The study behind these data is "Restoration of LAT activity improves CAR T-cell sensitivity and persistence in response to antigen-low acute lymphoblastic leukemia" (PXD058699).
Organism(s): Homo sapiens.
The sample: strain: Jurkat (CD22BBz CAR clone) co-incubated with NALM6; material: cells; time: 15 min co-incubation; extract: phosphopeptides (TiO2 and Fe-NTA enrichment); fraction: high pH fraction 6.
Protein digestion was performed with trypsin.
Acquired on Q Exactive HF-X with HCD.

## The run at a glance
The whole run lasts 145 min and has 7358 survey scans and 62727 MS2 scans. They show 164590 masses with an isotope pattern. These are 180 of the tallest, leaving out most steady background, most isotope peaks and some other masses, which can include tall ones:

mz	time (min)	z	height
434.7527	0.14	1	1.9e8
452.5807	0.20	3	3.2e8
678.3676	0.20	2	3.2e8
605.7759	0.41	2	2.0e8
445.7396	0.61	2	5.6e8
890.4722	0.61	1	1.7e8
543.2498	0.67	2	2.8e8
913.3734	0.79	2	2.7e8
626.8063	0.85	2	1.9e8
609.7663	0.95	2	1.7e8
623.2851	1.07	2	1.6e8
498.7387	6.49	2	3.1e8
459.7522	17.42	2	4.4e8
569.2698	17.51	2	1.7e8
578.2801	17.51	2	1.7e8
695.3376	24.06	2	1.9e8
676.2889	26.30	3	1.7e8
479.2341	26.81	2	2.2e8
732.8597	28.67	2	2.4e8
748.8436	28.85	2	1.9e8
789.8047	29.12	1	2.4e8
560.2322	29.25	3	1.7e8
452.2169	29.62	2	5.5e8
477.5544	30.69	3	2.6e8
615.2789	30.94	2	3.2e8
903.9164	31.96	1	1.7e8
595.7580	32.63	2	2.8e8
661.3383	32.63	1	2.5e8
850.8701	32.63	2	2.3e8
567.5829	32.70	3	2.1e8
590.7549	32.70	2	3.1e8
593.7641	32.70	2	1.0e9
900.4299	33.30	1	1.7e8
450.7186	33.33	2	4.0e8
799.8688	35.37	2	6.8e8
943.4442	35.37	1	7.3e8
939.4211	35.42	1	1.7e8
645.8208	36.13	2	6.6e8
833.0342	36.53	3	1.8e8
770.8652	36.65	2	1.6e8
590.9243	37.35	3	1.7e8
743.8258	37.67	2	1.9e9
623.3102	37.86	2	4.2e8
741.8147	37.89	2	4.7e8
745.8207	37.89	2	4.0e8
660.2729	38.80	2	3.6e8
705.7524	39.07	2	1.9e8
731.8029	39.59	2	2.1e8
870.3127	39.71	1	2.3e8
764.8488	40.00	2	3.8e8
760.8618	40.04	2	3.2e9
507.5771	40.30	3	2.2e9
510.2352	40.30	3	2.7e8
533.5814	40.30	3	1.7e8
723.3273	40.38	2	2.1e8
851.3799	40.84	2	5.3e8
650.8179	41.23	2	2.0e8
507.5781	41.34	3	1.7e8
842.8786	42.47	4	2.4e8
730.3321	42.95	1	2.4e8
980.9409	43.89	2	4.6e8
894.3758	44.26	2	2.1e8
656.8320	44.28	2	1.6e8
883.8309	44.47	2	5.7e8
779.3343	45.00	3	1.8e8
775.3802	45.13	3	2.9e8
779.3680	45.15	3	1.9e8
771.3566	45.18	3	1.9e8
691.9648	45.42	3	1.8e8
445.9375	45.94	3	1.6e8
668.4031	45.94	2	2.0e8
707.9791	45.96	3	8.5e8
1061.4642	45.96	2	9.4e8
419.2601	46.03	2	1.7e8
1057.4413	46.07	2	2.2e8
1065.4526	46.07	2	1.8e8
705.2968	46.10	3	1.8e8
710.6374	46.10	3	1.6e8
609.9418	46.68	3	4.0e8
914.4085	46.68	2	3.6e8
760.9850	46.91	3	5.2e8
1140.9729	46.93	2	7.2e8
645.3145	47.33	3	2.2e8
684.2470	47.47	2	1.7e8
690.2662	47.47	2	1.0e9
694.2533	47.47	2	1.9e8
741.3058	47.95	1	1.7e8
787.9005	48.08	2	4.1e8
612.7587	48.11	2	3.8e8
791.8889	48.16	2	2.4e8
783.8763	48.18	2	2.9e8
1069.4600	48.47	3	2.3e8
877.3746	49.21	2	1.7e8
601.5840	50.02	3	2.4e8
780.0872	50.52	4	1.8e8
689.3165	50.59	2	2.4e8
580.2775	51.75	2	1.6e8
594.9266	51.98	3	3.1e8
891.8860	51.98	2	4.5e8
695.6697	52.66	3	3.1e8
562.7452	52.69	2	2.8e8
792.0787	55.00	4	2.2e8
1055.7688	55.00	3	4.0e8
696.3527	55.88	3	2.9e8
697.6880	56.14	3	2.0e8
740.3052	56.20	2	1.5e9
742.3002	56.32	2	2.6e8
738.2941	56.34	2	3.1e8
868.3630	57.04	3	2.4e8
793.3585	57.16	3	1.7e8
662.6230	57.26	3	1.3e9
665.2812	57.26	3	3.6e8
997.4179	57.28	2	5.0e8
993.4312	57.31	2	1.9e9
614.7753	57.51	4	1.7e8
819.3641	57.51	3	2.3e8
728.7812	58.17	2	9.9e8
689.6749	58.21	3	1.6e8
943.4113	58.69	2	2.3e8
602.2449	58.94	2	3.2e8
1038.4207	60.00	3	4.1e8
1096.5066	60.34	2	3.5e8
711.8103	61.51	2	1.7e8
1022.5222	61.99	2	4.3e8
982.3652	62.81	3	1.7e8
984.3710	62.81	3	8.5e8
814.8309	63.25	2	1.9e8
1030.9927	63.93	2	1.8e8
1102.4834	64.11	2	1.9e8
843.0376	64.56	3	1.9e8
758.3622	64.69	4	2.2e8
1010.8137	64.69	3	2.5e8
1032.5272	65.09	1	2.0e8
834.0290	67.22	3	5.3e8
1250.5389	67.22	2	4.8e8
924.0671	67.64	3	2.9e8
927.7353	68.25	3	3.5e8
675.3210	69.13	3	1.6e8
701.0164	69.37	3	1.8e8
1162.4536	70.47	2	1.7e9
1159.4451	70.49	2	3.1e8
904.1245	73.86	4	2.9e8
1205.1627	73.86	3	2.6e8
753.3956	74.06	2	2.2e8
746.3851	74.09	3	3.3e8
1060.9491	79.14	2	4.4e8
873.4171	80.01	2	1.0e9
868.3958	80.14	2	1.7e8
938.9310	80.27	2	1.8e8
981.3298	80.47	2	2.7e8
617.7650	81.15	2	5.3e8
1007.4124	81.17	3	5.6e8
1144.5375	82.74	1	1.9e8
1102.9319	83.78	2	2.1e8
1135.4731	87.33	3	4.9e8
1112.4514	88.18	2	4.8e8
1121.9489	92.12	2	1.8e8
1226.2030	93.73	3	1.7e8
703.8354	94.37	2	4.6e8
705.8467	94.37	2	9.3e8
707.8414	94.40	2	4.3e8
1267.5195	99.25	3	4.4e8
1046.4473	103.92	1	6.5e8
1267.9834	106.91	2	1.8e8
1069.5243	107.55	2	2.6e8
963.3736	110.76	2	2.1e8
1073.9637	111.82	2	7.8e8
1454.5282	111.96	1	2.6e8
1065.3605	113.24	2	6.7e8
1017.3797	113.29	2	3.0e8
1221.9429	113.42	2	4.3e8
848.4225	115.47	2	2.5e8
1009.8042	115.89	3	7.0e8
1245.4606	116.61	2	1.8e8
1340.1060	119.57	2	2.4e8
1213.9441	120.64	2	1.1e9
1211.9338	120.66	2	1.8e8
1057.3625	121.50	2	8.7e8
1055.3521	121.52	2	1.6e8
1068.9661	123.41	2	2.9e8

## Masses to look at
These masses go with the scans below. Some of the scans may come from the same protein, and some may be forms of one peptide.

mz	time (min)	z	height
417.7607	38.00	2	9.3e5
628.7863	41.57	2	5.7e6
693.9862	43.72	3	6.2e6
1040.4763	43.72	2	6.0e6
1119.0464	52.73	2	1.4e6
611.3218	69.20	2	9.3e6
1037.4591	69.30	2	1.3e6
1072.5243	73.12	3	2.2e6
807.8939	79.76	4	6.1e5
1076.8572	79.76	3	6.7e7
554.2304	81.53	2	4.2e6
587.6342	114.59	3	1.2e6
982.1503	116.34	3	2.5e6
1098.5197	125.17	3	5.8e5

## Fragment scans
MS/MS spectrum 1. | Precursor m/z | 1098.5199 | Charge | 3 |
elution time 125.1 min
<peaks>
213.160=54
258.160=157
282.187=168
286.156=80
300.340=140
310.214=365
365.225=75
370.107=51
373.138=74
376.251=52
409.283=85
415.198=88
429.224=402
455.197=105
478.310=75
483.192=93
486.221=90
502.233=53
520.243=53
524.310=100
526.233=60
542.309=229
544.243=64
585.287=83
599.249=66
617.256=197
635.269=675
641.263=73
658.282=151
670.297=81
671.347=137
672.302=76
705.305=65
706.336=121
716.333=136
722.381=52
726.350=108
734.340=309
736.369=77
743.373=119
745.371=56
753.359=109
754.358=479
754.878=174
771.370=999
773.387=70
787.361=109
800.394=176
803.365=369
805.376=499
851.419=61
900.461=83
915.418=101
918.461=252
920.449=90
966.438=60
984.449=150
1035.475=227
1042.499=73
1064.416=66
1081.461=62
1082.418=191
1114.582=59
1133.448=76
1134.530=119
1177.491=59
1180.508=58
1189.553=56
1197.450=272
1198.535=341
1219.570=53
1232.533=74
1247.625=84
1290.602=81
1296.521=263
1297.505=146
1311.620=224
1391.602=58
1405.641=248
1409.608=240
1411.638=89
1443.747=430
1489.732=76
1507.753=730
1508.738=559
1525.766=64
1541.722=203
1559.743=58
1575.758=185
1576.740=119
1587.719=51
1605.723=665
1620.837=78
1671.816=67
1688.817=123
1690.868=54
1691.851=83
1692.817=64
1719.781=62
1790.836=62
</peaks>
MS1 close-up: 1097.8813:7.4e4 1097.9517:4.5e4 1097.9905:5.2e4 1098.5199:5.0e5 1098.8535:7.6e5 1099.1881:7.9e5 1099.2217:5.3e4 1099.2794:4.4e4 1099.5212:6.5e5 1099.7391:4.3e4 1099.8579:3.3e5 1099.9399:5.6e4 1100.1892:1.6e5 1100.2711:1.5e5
Annotated peaks:
282.187 y2
429.224 y3
542.309 y4
671.347 y5
800.394 y6
915.418 y7
1082.418 y8
1197.450 y9
1296.521 y10
1409.608 y11
705.305 y11(2+)
1605.723 y13
803.365 y13(2+)
286.156 b2
415.198 b3
544.243 b4
658.282 b5
771.370 b6
1042.499 b9
1189.553 b10
1290.602 b11
1405.641 b12
1688.817 b15
365.225 y3-64
478.310 y4-64
851.419 y7-64
984.449 y8-98
1064.416 y8-18
1133.448 y9-64
1198.535 y10-98
1311.620 y11-98
1391.602 y11-18
1507.753 y13-98
1541.722 y13-64
1587.719 y13-18
1620.837 y14-98
1691.851 y15-98
526.233 b4-18
641.263 b5-17
753.359 b6-18
258.160 a2
743.373 a6
213.160 internal-VL
310.214 internal-LPV
373.138 internal-EEN
409.283 internal-PVLV
486.221 internal-EENI
520.243 internal-PSSFT
524.310 internal-PVLVD
635.269 internal-PSSFTD
Best candidate: WVEENIPSSFTDVALPVLVDS[+79.9663]DEEIM[+15.9949]TR[+6.0201]
Reliability: confident
Could also be: none
From: Transmembrane protein 87B (TMEM87B, Q96K49)

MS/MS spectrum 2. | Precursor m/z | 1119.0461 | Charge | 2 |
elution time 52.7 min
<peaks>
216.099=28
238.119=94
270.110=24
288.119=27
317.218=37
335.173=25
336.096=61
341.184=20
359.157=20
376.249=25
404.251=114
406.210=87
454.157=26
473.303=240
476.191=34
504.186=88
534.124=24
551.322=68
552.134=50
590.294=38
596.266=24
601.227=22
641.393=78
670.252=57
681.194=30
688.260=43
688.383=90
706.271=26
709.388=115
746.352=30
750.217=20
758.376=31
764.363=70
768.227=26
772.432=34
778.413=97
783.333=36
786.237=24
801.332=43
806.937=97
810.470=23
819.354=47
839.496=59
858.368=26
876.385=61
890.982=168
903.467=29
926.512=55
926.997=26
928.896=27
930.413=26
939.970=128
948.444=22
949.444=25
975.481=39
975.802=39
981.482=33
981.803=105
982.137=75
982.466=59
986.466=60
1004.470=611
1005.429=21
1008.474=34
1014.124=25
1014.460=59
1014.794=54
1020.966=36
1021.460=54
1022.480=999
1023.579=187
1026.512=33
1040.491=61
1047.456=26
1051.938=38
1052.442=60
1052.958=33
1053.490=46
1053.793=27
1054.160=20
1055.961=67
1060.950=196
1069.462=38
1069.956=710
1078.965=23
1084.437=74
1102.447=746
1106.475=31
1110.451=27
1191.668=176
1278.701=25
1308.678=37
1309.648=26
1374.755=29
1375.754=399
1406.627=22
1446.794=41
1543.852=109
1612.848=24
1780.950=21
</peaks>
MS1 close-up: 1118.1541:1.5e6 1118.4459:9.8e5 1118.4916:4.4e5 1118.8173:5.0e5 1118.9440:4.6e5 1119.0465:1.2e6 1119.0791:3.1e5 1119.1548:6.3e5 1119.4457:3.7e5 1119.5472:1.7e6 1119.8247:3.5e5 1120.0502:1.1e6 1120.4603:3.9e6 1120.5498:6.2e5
Annotated peaks:
376.249 y3
473.303 y4
641.393 y6
839.496 y8
1023.579 y10
1191.668 y12
1278.701 y13
1375.754 y14
688.383 y14(2+)
1446.794 y15
1543.852 y16
772.432 y16(2+)
939.970 y19(2+)
975.481 y20(2+)
288.119 b3
359.157 b4
806.937 y17-98(2+)
1780.950 y19-98
890.982 y19-98(2+)
270.110 b3-18
596.266 b7-98
764.363 b9-98
948.444 b11-98
336.096 internal-PAS[+79.9663]
504.186 internal-PAS[+79.9663]PA
949.444 b11-98 iso1
Best candidate: ESAAPAS[+79.9663]PAPSPAPSPTPAPPQK[+4.0251]
Reliability: confident
Could also be: none
From: MAP7 domain-containing protein 1 (MAP7D1, Q3KQU3)

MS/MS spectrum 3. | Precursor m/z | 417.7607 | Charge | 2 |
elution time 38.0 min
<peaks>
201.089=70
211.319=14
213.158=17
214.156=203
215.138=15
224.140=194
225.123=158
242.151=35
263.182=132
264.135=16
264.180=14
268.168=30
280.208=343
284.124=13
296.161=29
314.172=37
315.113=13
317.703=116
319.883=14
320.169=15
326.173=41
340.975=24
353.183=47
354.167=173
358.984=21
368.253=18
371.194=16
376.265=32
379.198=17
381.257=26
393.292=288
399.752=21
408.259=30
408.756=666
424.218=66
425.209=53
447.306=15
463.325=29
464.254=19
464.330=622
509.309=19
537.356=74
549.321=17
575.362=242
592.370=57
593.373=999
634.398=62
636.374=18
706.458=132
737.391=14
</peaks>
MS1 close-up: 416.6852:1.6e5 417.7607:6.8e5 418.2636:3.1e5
Annotated peaks:
280.208 y2
393.292 y3
464.330 y4
593.373 y5
706.458 y6
242.151 b2
371.194 b3
263.182 y2-17
376.265 y3-17
447.306 y4-17
575.362 y5-18
224.140 b2-18
225.123 b2-17
353.183 b3-18
354.167 b3-17
424.218 b4-18
636.374 b6-18
214.156 a2
408.756 parent-18(2+)
201.089 internal-EA
213.158 internal-IV
296.161 internal-LEA-18
314.172 internal-LEA
Best candidate: QLEAIVR[+6.0201]
Reliability: confident
Could also be: none
From: DNA replication licensing factor MCM5 (MCM5, P33992)

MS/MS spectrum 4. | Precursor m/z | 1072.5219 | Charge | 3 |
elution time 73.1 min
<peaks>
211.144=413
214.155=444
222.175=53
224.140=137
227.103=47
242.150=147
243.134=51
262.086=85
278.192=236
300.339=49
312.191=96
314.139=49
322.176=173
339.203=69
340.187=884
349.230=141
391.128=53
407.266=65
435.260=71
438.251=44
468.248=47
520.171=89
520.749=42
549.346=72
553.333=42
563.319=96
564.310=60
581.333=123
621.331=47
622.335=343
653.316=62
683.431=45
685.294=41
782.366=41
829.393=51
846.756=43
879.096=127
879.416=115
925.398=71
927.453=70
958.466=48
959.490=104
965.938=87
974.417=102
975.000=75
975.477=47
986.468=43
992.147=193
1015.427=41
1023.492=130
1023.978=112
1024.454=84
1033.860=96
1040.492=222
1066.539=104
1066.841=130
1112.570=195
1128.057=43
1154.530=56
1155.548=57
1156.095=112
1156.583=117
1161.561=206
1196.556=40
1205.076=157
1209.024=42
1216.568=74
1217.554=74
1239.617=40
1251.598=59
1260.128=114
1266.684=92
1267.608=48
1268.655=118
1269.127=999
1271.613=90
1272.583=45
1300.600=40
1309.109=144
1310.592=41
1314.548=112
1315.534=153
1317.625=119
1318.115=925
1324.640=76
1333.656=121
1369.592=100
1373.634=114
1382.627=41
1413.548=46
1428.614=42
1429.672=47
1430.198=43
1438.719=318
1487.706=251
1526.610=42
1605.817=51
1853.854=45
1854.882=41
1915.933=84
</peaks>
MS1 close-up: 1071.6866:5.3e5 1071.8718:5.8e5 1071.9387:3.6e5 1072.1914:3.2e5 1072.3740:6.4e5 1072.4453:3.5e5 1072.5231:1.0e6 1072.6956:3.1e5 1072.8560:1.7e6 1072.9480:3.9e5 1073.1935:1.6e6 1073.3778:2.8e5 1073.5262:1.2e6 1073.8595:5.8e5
Annotated peaks:
222.175 y2
438.251 y4
622.335 y6
1369.592 y12
685.294 y12(2+)
1853.854 y17
927.453 y17(2+)
1161.561 y22(2+)
1205.076 y23(2+)
1318.115 y25(2+)
1382.627 y26(2+)
1487.706 y28(2+)
992.147 y28(3+)
242.150 b2
339.203 b3
581.333 b5
1271.613 y12-98
1112.570 y22-98(2+)
1156.095 y23-98(2+)
1196.556 y23-17(2+)
1269.127 y25-98(2+)
1309.109 y25-18(2+)
1333.656 y26-98(2+)
1373.634 y26-18(2+)
1430.198 y27-18(2+)
1438.719 y28-98(2+)
224.140 b2-18
322.176 b3-17
435.260 b4-17
563.319 b5-18
564.310 b5-17
214.155 a2
553.333 a5
1066.539 parent-18(3+)
1066.841 parent-17(3+)
211.144 internal-LP
227.103 internal-EP
243.134 internal-LE
340.187 internal-PLE
653.316 internal-PLEPES
Best candidate: QLPLEPESPSGQVGPR[+6.0201]PAPPQEES[+79.9663]PSSEAK[+4.0251]
Reliability: probable
Could also be: none
From: MAP7 domain-containing protein 1 (MAP7D1, Q3KQU3)

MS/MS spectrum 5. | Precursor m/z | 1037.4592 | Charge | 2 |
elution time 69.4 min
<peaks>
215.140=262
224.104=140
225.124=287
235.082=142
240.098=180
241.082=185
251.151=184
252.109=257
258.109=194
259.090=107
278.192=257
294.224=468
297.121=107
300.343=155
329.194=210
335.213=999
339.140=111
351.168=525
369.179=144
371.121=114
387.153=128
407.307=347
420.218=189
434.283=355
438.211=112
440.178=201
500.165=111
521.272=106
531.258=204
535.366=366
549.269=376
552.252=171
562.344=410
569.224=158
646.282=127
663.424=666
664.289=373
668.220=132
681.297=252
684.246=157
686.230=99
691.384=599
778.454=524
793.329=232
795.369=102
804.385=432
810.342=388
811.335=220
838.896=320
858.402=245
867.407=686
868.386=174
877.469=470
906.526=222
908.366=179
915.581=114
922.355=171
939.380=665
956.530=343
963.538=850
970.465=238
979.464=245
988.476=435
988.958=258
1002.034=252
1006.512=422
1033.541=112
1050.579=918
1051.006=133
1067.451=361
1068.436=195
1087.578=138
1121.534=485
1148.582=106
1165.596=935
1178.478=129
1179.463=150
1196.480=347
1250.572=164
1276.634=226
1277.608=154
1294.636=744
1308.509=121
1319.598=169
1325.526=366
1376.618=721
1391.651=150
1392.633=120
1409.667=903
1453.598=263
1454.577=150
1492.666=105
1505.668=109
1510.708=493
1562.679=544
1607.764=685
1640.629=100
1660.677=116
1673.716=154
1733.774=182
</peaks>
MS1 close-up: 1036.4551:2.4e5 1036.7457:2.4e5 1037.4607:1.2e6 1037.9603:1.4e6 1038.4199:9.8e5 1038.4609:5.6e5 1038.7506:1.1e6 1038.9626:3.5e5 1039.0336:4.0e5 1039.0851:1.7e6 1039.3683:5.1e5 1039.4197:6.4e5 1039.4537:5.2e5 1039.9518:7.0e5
Annotated peaks:
294.224 y2
407.307 y3
535.366 y4
663.424 y5
778.454 y6
906.526 y7
963.538 y8
1050.579 y9
1165.596 y10
1294.636 y11
1409.667 y12
1510.708 y13
1607.764 y14
804.385 y14(2+)
1033.541 y9-17
1148.582 y10-17
1276.634 y11-18
1277.608 y11-17
1391.651 y12-18
1392.633 y12-17
838.896 y15-98(2+)
867.407 y16-98(2+)
225.124 b2-18
369.179 b4-98
215.140 a2
988.476 parent-98(2+)
Best candidate: ELGS[+79.9663]PTDEDSGQDQQLLR[+6.0201]
Reliability: confident
Could also be: none
From: Peroxisome proliferator-activated receptor gamma coactivator 1-beta (PPARGC1B, Q86YN6)

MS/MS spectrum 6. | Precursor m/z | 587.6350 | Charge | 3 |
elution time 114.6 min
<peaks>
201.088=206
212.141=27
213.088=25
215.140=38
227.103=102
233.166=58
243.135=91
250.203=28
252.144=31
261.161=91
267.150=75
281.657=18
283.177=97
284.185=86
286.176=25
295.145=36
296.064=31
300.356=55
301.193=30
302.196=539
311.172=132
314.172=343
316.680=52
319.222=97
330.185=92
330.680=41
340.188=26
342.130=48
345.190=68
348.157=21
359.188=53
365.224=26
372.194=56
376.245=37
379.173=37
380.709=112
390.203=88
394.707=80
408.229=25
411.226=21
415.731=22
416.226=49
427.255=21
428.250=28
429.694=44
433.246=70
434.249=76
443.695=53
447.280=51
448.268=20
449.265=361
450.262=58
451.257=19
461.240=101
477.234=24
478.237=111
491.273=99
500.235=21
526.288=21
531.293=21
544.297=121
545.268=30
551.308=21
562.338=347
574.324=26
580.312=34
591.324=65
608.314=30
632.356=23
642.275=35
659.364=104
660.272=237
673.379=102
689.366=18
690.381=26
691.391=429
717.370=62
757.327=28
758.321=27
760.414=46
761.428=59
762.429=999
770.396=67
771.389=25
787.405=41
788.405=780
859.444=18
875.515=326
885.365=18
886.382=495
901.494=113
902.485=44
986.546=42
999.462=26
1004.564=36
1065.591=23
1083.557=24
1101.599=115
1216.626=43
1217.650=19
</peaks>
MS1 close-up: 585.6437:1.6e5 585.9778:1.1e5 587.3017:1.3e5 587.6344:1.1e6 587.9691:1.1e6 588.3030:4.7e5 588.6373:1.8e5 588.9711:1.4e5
Annotated peaks: none
Best candidate: not identified

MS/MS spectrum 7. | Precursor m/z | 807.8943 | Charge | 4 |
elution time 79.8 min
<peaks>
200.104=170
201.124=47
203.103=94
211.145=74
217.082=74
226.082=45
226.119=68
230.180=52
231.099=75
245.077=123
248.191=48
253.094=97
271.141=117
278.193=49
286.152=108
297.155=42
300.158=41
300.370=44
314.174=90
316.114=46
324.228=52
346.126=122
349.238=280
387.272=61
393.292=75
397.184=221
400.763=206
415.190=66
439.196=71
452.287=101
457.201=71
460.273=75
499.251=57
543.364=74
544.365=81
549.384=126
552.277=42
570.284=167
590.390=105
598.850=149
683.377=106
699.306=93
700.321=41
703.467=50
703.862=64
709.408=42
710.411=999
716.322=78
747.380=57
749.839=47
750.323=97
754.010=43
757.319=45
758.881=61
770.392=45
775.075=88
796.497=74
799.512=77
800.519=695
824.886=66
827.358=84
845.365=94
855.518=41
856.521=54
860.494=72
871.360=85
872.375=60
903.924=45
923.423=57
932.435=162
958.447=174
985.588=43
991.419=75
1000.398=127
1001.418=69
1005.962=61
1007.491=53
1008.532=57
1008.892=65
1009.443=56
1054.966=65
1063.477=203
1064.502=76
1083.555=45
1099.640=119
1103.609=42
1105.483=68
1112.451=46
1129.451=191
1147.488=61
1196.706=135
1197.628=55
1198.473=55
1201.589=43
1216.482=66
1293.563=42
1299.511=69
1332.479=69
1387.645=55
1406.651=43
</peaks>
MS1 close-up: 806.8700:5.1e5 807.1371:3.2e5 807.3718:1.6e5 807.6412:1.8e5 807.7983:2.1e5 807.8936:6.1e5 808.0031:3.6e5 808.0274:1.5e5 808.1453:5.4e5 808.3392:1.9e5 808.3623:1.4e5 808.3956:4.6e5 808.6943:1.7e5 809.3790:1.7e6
Annotated peaks:
349.238 y3
590.390 y5
703.467 y6
800.519 y7
400.763 y7(2+)
985.588 y9
1099.640 y11
1196.706 y12
598.850 y12(2+)
200.104 b3
271.141 b4
457.201 b6
570.284 b7
683.377 b8
770.392 b9
460.273 y4-17
439.196 b6-18
552.277 b7-18
300.158 internal-ADL
324.228 internal-PLL
397.184 internal-PGGGQ
452.287 internal-QPLL
Best candidate: GAAAADLLSSS[+79.9663]PESQHGGTQSPGGGQPLLQPTK[+4.0251]
Reliability: possible
Could also be: GAAAADLLSSSPESQHGGTQS[+79.9663]PGGGQPLLQPTK[+4.0251] (unlikely); GAAAADLLSSSPES[+79.9663]QHGGTQSPGGGQPLLQPTK[+4.0251] (unlikely); GAAAADLLSS[+79.9663]SPESQHGGTQSPGGGQPLLQPTK[+4.0251] (unlikely)
From: Tyrosine-protein phosphatase non-receptor type 23 (PTPN23, Q9H3S7), if the peptide is right

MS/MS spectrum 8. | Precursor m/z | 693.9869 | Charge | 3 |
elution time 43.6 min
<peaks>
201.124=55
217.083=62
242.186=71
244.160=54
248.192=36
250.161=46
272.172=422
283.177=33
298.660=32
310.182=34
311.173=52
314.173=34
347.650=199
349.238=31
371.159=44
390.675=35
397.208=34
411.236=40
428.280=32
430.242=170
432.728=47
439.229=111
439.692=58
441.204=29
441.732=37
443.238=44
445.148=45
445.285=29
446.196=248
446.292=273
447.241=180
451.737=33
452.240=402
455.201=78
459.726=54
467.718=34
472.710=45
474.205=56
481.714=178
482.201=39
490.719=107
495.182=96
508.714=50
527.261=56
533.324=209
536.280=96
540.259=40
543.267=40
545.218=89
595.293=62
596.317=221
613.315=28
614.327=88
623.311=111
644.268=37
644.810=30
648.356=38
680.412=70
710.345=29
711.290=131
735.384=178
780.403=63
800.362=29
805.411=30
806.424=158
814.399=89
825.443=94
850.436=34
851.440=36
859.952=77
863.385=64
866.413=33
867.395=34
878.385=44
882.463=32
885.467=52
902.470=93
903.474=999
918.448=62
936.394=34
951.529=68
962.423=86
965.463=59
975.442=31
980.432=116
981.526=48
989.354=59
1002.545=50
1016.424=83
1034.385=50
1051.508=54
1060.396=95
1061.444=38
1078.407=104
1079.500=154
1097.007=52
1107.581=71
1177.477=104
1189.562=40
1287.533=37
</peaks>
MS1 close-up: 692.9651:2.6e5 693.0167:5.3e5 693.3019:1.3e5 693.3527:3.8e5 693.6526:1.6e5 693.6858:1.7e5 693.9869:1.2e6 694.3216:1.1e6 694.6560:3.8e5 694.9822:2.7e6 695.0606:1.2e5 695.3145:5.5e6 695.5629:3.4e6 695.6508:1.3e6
Annotated peaks:
349.238 y3
446.292 y4
533.324 y5
648.356 y6
735.384 y7
806.424 y8
903.474 y9
452.240 y9(2+)
1002.545 y10
250.161 b2
545.218 b4
1078.407 b9
1177.477 b10
428.280 y4-18
885.467 y9-18
443.238 y9-18(2+)
447.241 b4-98
711.290 b6-98
445.148 b7-17(2+)
989.354 b8-18
455.201 b8-98(2+)
495.182 b8-18(2+)
980.432 b9-98
1060.396 b9-18
490.719 b9-98(2+)
1079.500 b10-98
540.259 b10-98(2+)
371.159 internal-PASD
Best candidate: R[+6.0201]SS[+79.9663]QPS[+79.9663]PTAVPASDSPPTK[+4.0251]
Reliability: likely
Could also be: R[+6.0201]S[+79.9663]SQPS[+79.9663]PTAVPASDSPPTK[+4.0251] (unlikely)
From: MAP7 domain-containing protein 1 (MAP7D1, Q3KQU3)

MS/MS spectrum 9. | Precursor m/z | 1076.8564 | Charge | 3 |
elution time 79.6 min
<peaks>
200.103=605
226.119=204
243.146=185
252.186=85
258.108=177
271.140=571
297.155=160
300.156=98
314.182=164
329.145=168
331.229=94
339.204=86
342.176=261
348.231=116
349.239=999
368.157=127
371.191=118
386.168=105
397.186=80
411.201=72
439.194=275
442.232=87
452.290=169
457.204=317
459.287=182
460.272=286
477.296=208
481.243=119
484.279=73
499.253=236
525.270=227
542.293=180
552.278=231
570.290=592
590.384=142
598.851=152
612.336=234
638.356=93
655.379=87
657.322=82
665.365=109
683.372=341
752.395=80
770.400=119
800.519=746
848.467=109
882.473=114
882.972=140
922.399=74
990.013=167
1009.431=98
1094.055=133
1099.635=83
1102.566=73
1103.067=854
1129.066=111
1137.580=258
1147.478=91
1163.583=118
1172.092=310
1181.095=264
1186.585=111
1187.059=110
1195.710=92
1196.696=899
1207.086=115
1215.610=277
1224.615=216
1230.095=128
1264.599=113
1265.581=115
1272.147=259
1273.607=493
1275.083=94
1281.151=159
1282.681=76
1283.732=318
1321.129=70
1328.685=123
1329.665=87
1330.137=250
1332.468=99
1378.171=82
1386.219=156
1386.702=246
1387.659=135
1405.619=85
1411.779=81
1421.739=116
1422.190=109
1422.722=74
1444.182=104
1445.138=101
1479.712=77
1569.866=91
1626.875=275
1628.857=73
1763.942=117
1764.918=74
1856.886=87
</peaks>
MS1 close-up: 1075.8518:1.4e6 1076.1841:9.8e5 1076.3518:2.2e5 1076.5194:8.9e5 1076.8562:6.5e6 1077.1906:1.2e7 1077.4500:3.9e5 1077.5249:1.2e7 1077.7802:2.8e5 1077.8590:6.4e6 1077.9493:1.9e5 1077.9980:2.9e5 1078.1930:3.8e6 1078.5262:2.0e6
Annotated peaks:
252.186 y2
349.239 y3
477.296 y4
590.384 y5
800.519 y7
1099.635 y11
1196.696 y12
598.851 y12(2+)
1283.732 y13
1411.779 y14
1569.866 y16
1626.875 y17
1763.942 y18
882.473 y18(2+)
990.013 y20(2+)
1103.067 y22(2+)
1186.585 y23(2+)
1230.095 y24(2+)
1273.607 y25(2+)
1330.137 y26(2+)
1386.702 y27(2+)
1444.182 y28(2+)
1479.712 y29(2+)
200.103 b3
271.140 b4
342.176 b5
457.204 b6
570.290 b7
683.372 b8
770.400 b9
331.229 y3-18
459.287 y4-18
460.272 y4-17
1094.055 y22-18(2+)
1137.580 y23-98(2+)
1181.095 y24-98(2+)
1224.615 y25-98(2+)
1264.599 y25-18(2+)
1281.151 y26-98(2+)
1321.129 y26-18(2+)
1378.171 y27-17(2+)
439.194 b6-18
552.278 b7-18
665.365 b8-18
752.395 b9-18
243.146 a4
314.182 a5
542.293 a7
655.379 a8
226.119 internal-QP
258.108 internal-AAD
300.156 internal-ADL
329.145 internal-AAAD
339.204 internal-QPL
371.191 internal-AADL
397.186 internal-PGGGQ
452.290 internal-QPLL
882.972 y18(2+) iso1
Best candidate: GAAAADLLSSS[+79.9663]PESQHGGTQSPGGGQPLLQPTK[+4.0251]
Reliability: confident
Could also be: none
From: Tyrosine-protein phosphatase non-receptor type 23 (PTPN23, Q9H3S7)

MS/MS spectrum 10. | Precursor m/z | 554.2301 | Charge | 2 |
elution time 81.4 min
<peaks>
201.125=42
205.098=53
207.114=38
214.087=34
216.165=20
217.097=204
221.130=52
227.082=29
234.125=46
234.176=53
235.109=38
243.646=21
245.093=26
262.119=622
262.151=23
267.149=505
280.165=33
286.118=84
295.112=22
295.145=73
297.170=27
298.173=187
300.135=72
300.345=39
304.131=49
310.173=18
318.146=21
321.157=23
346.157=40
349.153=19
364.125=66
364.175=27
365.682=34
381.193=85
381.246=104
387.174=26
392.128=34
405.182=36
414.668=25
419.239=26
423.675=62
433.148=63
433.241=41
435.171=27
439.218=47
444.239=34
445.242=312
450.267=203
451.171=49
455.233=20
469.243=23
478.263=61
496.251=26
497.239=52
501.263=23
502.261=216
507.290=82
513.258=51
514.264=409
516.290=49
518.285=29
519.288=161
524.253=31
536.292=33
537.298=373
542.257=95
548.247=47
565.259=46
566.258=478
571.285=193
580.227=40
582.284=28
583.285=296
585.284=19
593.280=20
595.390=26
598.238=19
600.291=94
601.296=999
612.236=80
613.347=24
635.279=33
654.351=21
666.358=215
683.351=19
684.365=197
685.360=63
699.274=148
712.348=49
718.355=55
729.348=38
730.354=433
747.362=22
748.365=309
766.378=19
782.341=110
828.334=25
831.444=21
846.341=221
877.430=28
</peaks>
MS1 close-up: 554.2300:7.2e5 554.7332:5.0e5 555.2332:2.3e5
Annotated peaks:
298.173 y2
445.242 y3
612.236 y4
699.274 y5
846.341 y6
423.675 y6(2+)
262.119 b3
234.176 y2-64
280.165 y2-18
381.246 y3-64
514.264 y4-98
601.296 y5-98
635.279 y5-64
748.365 y6-98
782.341 y6-64
828.334 y6-18
414.668 y6-18(2+)
234.125 a3
Best candidate: GGFFSS[+79.9663]FM[+15.9949]K[+4.0251]
Reliability: confident
Could also be: none
From: Tyrosine-protein kinase ABL2 (ABL2, P42684)

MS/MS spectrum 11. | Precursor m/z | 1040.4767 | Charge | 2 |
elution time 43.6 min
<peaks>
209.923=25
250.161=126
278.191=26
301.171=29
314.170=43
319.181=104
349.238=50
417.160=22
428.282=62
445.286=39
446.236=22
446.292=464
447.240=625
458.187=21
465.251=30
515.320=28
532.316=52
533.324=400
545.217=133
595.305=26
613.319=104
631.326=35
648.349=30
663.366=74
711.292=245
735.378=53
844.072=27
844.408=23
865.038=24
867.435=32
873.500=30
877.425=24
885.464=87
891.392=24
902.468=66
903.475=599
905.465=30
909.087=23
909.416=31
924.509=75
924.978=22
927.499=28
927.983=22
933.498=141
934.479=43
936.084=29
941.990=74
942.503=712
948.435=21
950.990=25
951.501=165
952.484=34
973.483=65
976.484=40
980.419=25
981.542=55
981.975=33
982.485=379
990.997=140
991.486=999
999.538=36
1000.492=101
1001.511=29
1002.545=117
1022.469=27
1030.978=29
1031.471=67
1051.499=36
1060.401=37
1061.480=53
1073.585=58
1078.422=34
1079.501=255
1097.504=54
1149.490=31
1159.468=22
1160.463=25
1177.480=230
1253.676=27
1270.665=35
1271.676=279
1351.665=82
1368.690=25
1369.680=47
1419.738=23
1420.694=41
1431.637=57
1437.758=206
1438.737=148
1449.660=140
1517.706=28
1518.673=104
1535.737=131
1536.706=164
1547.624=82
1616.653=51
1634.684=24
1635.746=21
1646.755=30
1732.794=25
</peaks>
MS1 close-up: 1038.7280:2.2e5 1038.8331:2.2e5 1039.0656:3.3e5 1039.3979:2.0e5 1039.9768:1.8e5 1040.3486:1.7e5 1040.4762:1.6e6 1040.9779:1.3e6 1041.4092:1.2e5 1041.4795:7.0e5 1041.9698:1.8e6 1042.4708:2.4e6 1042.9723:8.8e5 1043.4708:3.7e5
Annotated peaks:
349.238 y3
446.292 y4
533.324 y5
648.349 y6
735.378 y7
903.475 y9
1002.545 y10
1073.585 y11
1271.676 y13
1535.737 y15
250.161 b2
417.160 b3
545.217 b4
1078.422 b9
1177.480 b10
1547.624 b14
1634.684 b15
428.282 y4-18
515.320 y5-18
631.326 y6-17
885.464 y9-18
1253.676 y13-18
1437.758 y15-98
1517.706 y15-18
1646.755 y16-17
1732.794 y17-98
319.181 b3-98
447.240 b4-98
711.292 b6-98
980.419 b9-98
1060.401 b9-18
1079.501 b10-98
1159.468 b10-18
1160.463 b10-17
1449.660 b14-98
1536.706 b15-98
1616.653 b15-18
991.486 parent-98(2+)
1031.471 parent-18(2+)
458.187 internal-PASDS
Best candidate: R[+6.0201]SS[+79.9663]QPS[+79.9663]PTAVPASDSPPTK[+4.0251]
Reliability: likely
Could also be: R[+6.0201]S[+79.9663]SQPS[+79.9663]PTAVPASDSPPTK[+4.0251] (unlikely)
From: MAP7 domain-containing protein 1 (MAP7D1, Q3KQU3)

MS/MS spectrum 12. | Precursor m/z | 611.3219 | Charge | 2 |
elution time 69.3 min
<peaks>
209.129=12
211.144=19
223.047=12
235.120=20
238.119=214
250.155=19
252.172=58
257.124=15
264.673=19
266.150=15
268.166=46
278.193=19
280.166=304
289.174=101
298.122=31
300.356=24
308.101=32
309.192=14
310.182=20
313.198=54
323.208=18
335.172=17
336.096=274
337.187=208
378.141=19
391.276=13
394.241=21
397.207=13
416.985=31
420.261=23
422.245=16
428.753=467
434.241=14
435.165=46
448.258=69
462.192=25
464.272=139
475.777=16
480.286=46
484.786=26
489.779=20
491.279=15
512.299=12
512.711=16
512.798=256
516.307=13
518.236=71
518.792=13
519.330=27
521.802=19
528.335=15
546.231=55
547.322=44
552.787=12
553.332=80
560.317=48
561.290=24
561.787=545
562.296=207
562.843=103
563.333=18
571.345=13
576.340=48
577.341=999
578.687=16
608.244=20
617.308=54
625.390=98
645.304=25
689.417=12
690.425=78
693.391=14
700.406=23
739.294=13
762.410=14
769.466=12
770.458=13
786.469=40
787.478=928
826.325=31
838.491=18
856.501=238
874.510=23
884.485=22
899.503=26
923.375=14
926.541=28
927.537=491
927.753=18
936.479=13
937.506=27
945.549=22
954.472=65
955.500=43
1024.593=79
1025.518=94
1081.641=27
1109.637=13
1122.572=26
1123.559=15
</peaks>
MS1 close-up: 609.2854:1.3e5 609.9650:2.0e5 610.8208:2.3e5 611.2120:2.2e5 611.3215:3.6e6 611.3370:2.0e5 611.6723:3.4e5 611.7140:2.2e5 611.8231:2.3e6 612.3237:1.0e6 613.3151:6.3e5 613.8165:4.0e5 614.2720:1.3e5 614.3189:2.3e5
Annotated peaks:
310.182 y2
480.286 y4
577.341 y5
289.174 y5(2+)
690.425 y6
787.478 y7
394.241 y7(2+)
954.472 y8
1025.518 y9
1122.572 y10
561.787 y10(2+)
268.166 b3
435.165 b4
645.304 b6
560.317 y5-17
280.166 y5-18(2+)
769.466 y7-18
770.458 y7-17
856.501 y8-98
428.753 y8-98(2+)
927.537 y9-98
464.272 y9-98(2+)
1024.593 y10-98
512.798 y10-98(2+)
552.787 y10-18(2+)
250.155 b3-18
337.187 b4-98
434.241 b5-98
547.322 b6-98
617.308 a6
211.144 internal-PL
336.096 internal-PAS[+79.9663]
378.141 internal-S[+79.9663]PL
397.207 internal-PGLE
546.231 internal-PAS[+79.9663]PL
Best candidate: VPAS[+79.9663]PLPGLER[+6.0201]
Reliability: confident
Could also be: none
From: Serine/threonine-protein kinase MARK2 (MARK2, Q7KZI7)

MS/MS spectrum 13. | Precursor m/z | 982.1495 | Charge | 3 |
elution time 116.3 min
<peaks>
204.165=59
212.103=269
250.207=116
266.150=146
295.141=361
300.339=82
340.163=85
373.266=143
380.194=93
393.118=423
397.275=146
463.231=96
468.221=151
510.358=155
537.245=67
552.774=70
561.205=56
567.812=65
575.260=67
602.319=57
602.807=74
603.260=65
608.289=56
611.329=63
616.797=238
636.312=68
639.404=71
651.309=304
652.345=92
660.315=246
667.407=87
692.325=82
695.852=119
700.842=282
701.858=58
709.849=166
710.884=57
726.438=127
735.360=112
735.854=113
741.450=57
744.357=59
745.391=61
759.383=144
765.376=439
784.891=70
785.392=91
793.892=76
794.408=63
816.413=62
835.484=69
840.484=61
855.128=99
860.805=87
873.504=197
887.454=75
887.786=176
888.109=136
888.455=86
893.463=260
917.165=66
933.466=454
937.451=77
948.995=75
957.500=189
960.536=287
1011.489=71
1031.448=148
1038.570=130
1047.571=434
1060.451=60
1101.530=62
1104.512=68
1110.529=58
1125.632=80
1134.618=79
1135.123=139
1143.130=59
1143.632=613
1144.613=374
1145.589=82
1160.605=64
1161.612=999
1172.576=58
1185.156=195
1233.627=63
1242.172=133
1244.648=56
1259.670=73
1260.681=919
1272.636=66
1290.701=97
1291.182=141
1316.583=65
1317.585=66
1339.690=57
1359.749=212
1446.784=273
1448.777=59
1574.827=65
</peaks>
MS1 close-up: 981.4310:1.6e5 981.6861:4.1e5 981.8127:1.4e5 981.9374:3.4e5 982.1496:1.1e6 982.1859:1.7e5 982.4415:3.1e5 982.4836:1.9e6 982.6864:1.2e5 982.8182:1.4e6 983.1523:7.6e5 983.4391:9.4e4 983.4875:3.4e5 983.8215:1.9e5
Annotated peaks:
250.207 y2
397.275 y3
510.358 y4
639.404 y5
726.438 y6
873.504 y7
960.536 y8
1047.571 y9
1161.612 y10
1260.681 y11
1359.749 y12
1446.784 y13
1574.827 y14
957.500 y17(2+)
1038.570 y18(2+)
1143.632 y20(2+)
1339.690 y23(2+)
893.463 y23(3+)
1031.448 b8
948.995 y17-17(2+)
1134.618 y20-18(2+)
1135.123 y20-17(2+)
1185.156 y21-98(2+)
1242.172 y22-98(2+)
1290.701 y23-98(2+)
266.150 b3-98
380.194 b4-98
561.205 b5-98
933.466 b8-98
1272.636 b11-98
700.842 b12-98(2+)
744.357 b13-98(2+)
793.892 b14-98(2+)
212.103 internal-PN
340.163 internal-PNQ
373.266 internal-PLR[+6.0201]
393.118 internal-PNT[+79.9663]
468.221 internal-PNQQ
603.260 internal-PNT[+79.9663]PL
765.376 internal-PNT[+79.9663]PLR[+6.0201]
Best candidate: S[+79.9663]VPNT[+79.9663]PLR[+6.0201]PNQQSVVNSSFSELFVK[+4.0251]
Reliability: confident
Could also be: none
From: Thyroid receptor-interacting protein 11 (TRIP11, Q15643)

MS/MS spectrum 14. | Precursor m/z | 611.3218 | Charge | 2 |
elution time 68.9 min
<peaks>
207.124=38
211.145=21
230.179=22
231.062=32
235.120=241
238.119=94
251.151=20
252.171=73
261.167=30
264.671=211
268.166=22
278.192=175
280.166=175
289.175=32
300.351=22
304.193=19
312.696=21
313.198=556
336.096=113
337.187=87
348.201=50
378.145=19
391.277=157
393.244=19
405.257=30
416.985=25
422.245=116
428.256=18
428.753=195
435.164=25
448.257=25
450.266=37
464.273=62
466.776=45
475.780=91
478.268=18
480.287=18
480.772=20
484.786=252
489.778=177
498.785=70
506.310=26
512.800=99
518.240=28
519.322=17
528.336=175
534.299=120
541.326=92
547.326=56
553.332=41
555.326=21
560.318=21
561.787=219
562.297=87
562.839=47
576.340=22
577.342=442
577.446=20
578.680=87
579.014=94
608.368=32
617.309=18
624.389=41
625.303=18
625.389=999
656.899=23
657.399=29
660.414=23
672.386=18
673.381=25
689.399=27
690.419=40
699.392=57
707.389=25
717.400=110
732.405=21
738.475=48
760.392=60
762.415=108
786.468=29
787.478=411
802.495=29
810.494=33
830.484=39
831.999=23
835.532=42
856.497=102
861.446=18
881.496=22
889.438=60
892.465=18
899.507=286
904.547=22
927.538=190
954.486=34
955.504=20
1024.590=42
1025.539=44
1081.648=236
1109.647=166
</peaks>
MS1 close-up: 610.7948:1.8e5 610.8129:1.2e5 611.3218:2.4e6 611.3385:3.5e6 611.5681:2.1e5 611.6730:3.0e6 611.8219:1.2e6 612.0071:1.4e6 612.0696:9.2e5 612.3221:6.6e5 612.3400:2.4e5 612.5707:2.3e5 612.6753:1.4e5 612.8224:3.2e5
The same precursor as scan 12 and at about the same time. Recurring here: scan 12's b3, b4, y4, y5, y5(2+), y6, y7 and y10(2+).
Annotated peaks:
480.287 y4
577.342 y5
289.175 y5(2+)
690.419 y6
787.478 y7
561.787 y10(2+)
268.166 b3
435.164 b4
405.257 y3-18
560.318 y5-17
280.166 y5-18(2+)
856.497 y8-98
428.753 y8-98(2+)
927.538 y9-98
464.273 y9-98(2+)
1024.590 y10-98
512.800 y10-98(2+)
337.187 b4-98
547.326 b6-98
336.096 internal-PAS[+79.9663]
378.145 internal-S[+79.9663]PL
Best candidate: VPAS[+79.9663]PLPGLER[+6.0201]
Reliability: confident
Could also be: none
From: Serine/threonine-protein kinase MARK2 (MARK2, Q7KZI7)

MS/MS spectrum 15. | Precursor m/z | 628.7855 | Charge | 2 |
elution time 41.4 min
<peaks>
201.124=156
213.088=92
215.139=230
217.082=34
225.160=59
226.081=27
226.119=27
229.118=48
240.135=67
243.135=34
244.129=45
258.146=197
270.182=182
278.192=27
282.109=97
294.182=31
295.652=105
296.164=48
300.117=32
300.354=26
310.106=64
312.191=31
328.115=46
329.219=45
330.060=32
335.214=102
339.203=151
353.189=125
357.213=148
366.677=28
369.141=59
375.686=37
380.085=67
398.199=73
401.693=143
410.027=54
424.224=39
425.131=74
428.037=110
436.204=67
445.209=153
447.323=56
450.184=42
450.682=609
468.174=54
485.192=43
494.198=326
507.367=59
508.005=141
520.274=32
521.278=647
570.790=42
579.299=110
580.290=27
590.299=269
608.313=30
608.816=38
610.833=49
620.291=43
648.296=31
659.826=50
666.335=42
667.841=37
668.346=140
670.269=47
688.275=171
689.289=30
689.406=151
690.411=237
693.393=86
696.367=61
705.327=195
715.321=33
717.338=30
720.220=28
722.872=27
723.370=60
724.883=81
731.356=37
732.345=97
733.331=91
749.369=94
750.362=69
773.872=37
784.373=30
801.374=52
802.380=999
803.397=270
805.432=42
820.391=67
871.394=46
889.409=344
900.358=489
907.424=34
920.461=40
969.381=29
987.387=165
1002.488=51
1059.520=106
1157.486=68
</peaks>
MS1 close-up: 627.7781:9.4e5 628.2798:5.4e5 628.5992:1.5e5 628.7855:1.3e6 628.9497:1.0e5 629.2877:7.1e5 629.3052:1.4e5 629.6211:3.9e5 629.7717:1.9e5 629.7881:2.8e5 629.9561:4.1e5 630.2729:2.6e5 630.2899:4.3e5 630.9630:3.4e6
Annotated peaks:
296.164 y2
353.189 y3
424.224 y4
521.278 y5
688.275 y6
900.358 y8
450.682 y8(2+)
987.387 y9
494.198 y9(2+)
1157.486 y11
270.182 b3
357.213 b4
590.299 y6-98
670.269 y6-18
295.652 y6-98(2+)
705.327 y7-98
802.380 y8-98
401.693 y8-98(2+)
889.409 y9-98
969.381 y9-18
445.209 y9-98(2+)
485.192 y9-18(2+)
1002.488 y10-98
1059.520 y11-98
339.203 b4-18
329.219 a4
201.124 internal-LS
213.088 internal-PD
226.119 internal-PAG
240.135 internal-GLS-18
258.146 internal-GLS
282.109 internal-SPD-18
300.117 internal-SPD
380.085 internal-PDS[+79.9663]
Best candidate: VGLSPDS[+79.9663]PAGDR[+6.0201]
Reliability: confident
Could also be: none
From: Caskin-2 (CASKIN2, Q8WXE0)

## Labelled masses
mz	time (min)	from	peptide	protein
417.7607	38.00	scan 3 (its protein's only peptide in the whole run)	QLEAIVR[+6.0201]	MCM5 (rests on one peptide)
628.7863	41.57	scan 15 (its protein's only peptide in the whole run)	VGLSPDS[+79.9663]PAGDR[+6.0201]	CASKIN2 (rests on one peptide)
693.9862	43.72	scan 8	R[+6.0201]SS[+79.9663]QPS[+79.9663]PTAVPASDSPPTK[+4.0251] (site uncertain)	MAP7D1
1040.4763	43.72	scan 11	R[+6.0201]SS[+79.9663]QPS[+79.9663]PTAVPASDSPPTK[+4.0251] (site uncertain)	MAP7D1
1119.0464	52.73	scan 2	ESAAPAS[+79.9663]PAPSPAPSPTPAPPQK[+4.0251]	MAP7D1
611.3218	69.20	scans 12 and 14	VPAS[+79.9663]PLPGLER[+6.0201]	MARK2
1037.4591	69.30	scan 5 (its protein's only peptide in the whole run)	ELGS[+79.9663]PTDEDSGQDQQLLR[+6.0201]	PPARGC1B (rests on one peptide)
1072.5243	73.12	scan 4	QLPLEPESPSGQVGPR[+6.0201]PAPPQEES[+79.9663]PSSEAK[+4.0251]	MAP7D1
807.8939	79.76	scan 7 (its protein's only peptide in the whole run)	GAAAADLLSSS[+79.9663]PESQHGGTQSPGGGQPLLQPTK[+4.0251] (only a guess)	PTPN23, if the peptide is right (rests on one peptide)
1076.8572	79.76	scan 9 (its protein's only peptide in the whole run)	GAAAADLLSSS[+79.9663]PESQHGGTQSPGGGQPLLQPTK[+4.0251]	PTPN23 (rests on one peptide)
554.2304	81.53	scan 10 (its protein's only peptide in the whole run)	GGFFSS[+79.9663]FM[+15.9949]K[+4.0251]	ABL2 (rests on one peptide)
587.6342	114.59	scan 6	unknown	-
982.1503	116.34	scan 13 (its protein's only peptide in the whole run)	S[+79.9663]VPNT[+79.9663]PLR[+6.0201]PNQQSVVNSSFSELFVK[+4.0251]	TRIP11 (rests on one peptide)
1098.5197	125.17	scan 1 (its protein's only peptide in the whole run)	WVEENIPSSFTDVALPVLVDS[+79.9663]DEEIM[+15.9949]TR[+6.0201]	TMEM87B (rests on one peptide)

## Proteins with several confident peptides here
- Scans 2, 4, 8 and 11: 3 peptides of MAP7 domain-containing protein 1 (MAP7D1, Q3KQU3). These scans cover residues 63-92, 111-129 and 538-560 of its 841 residues.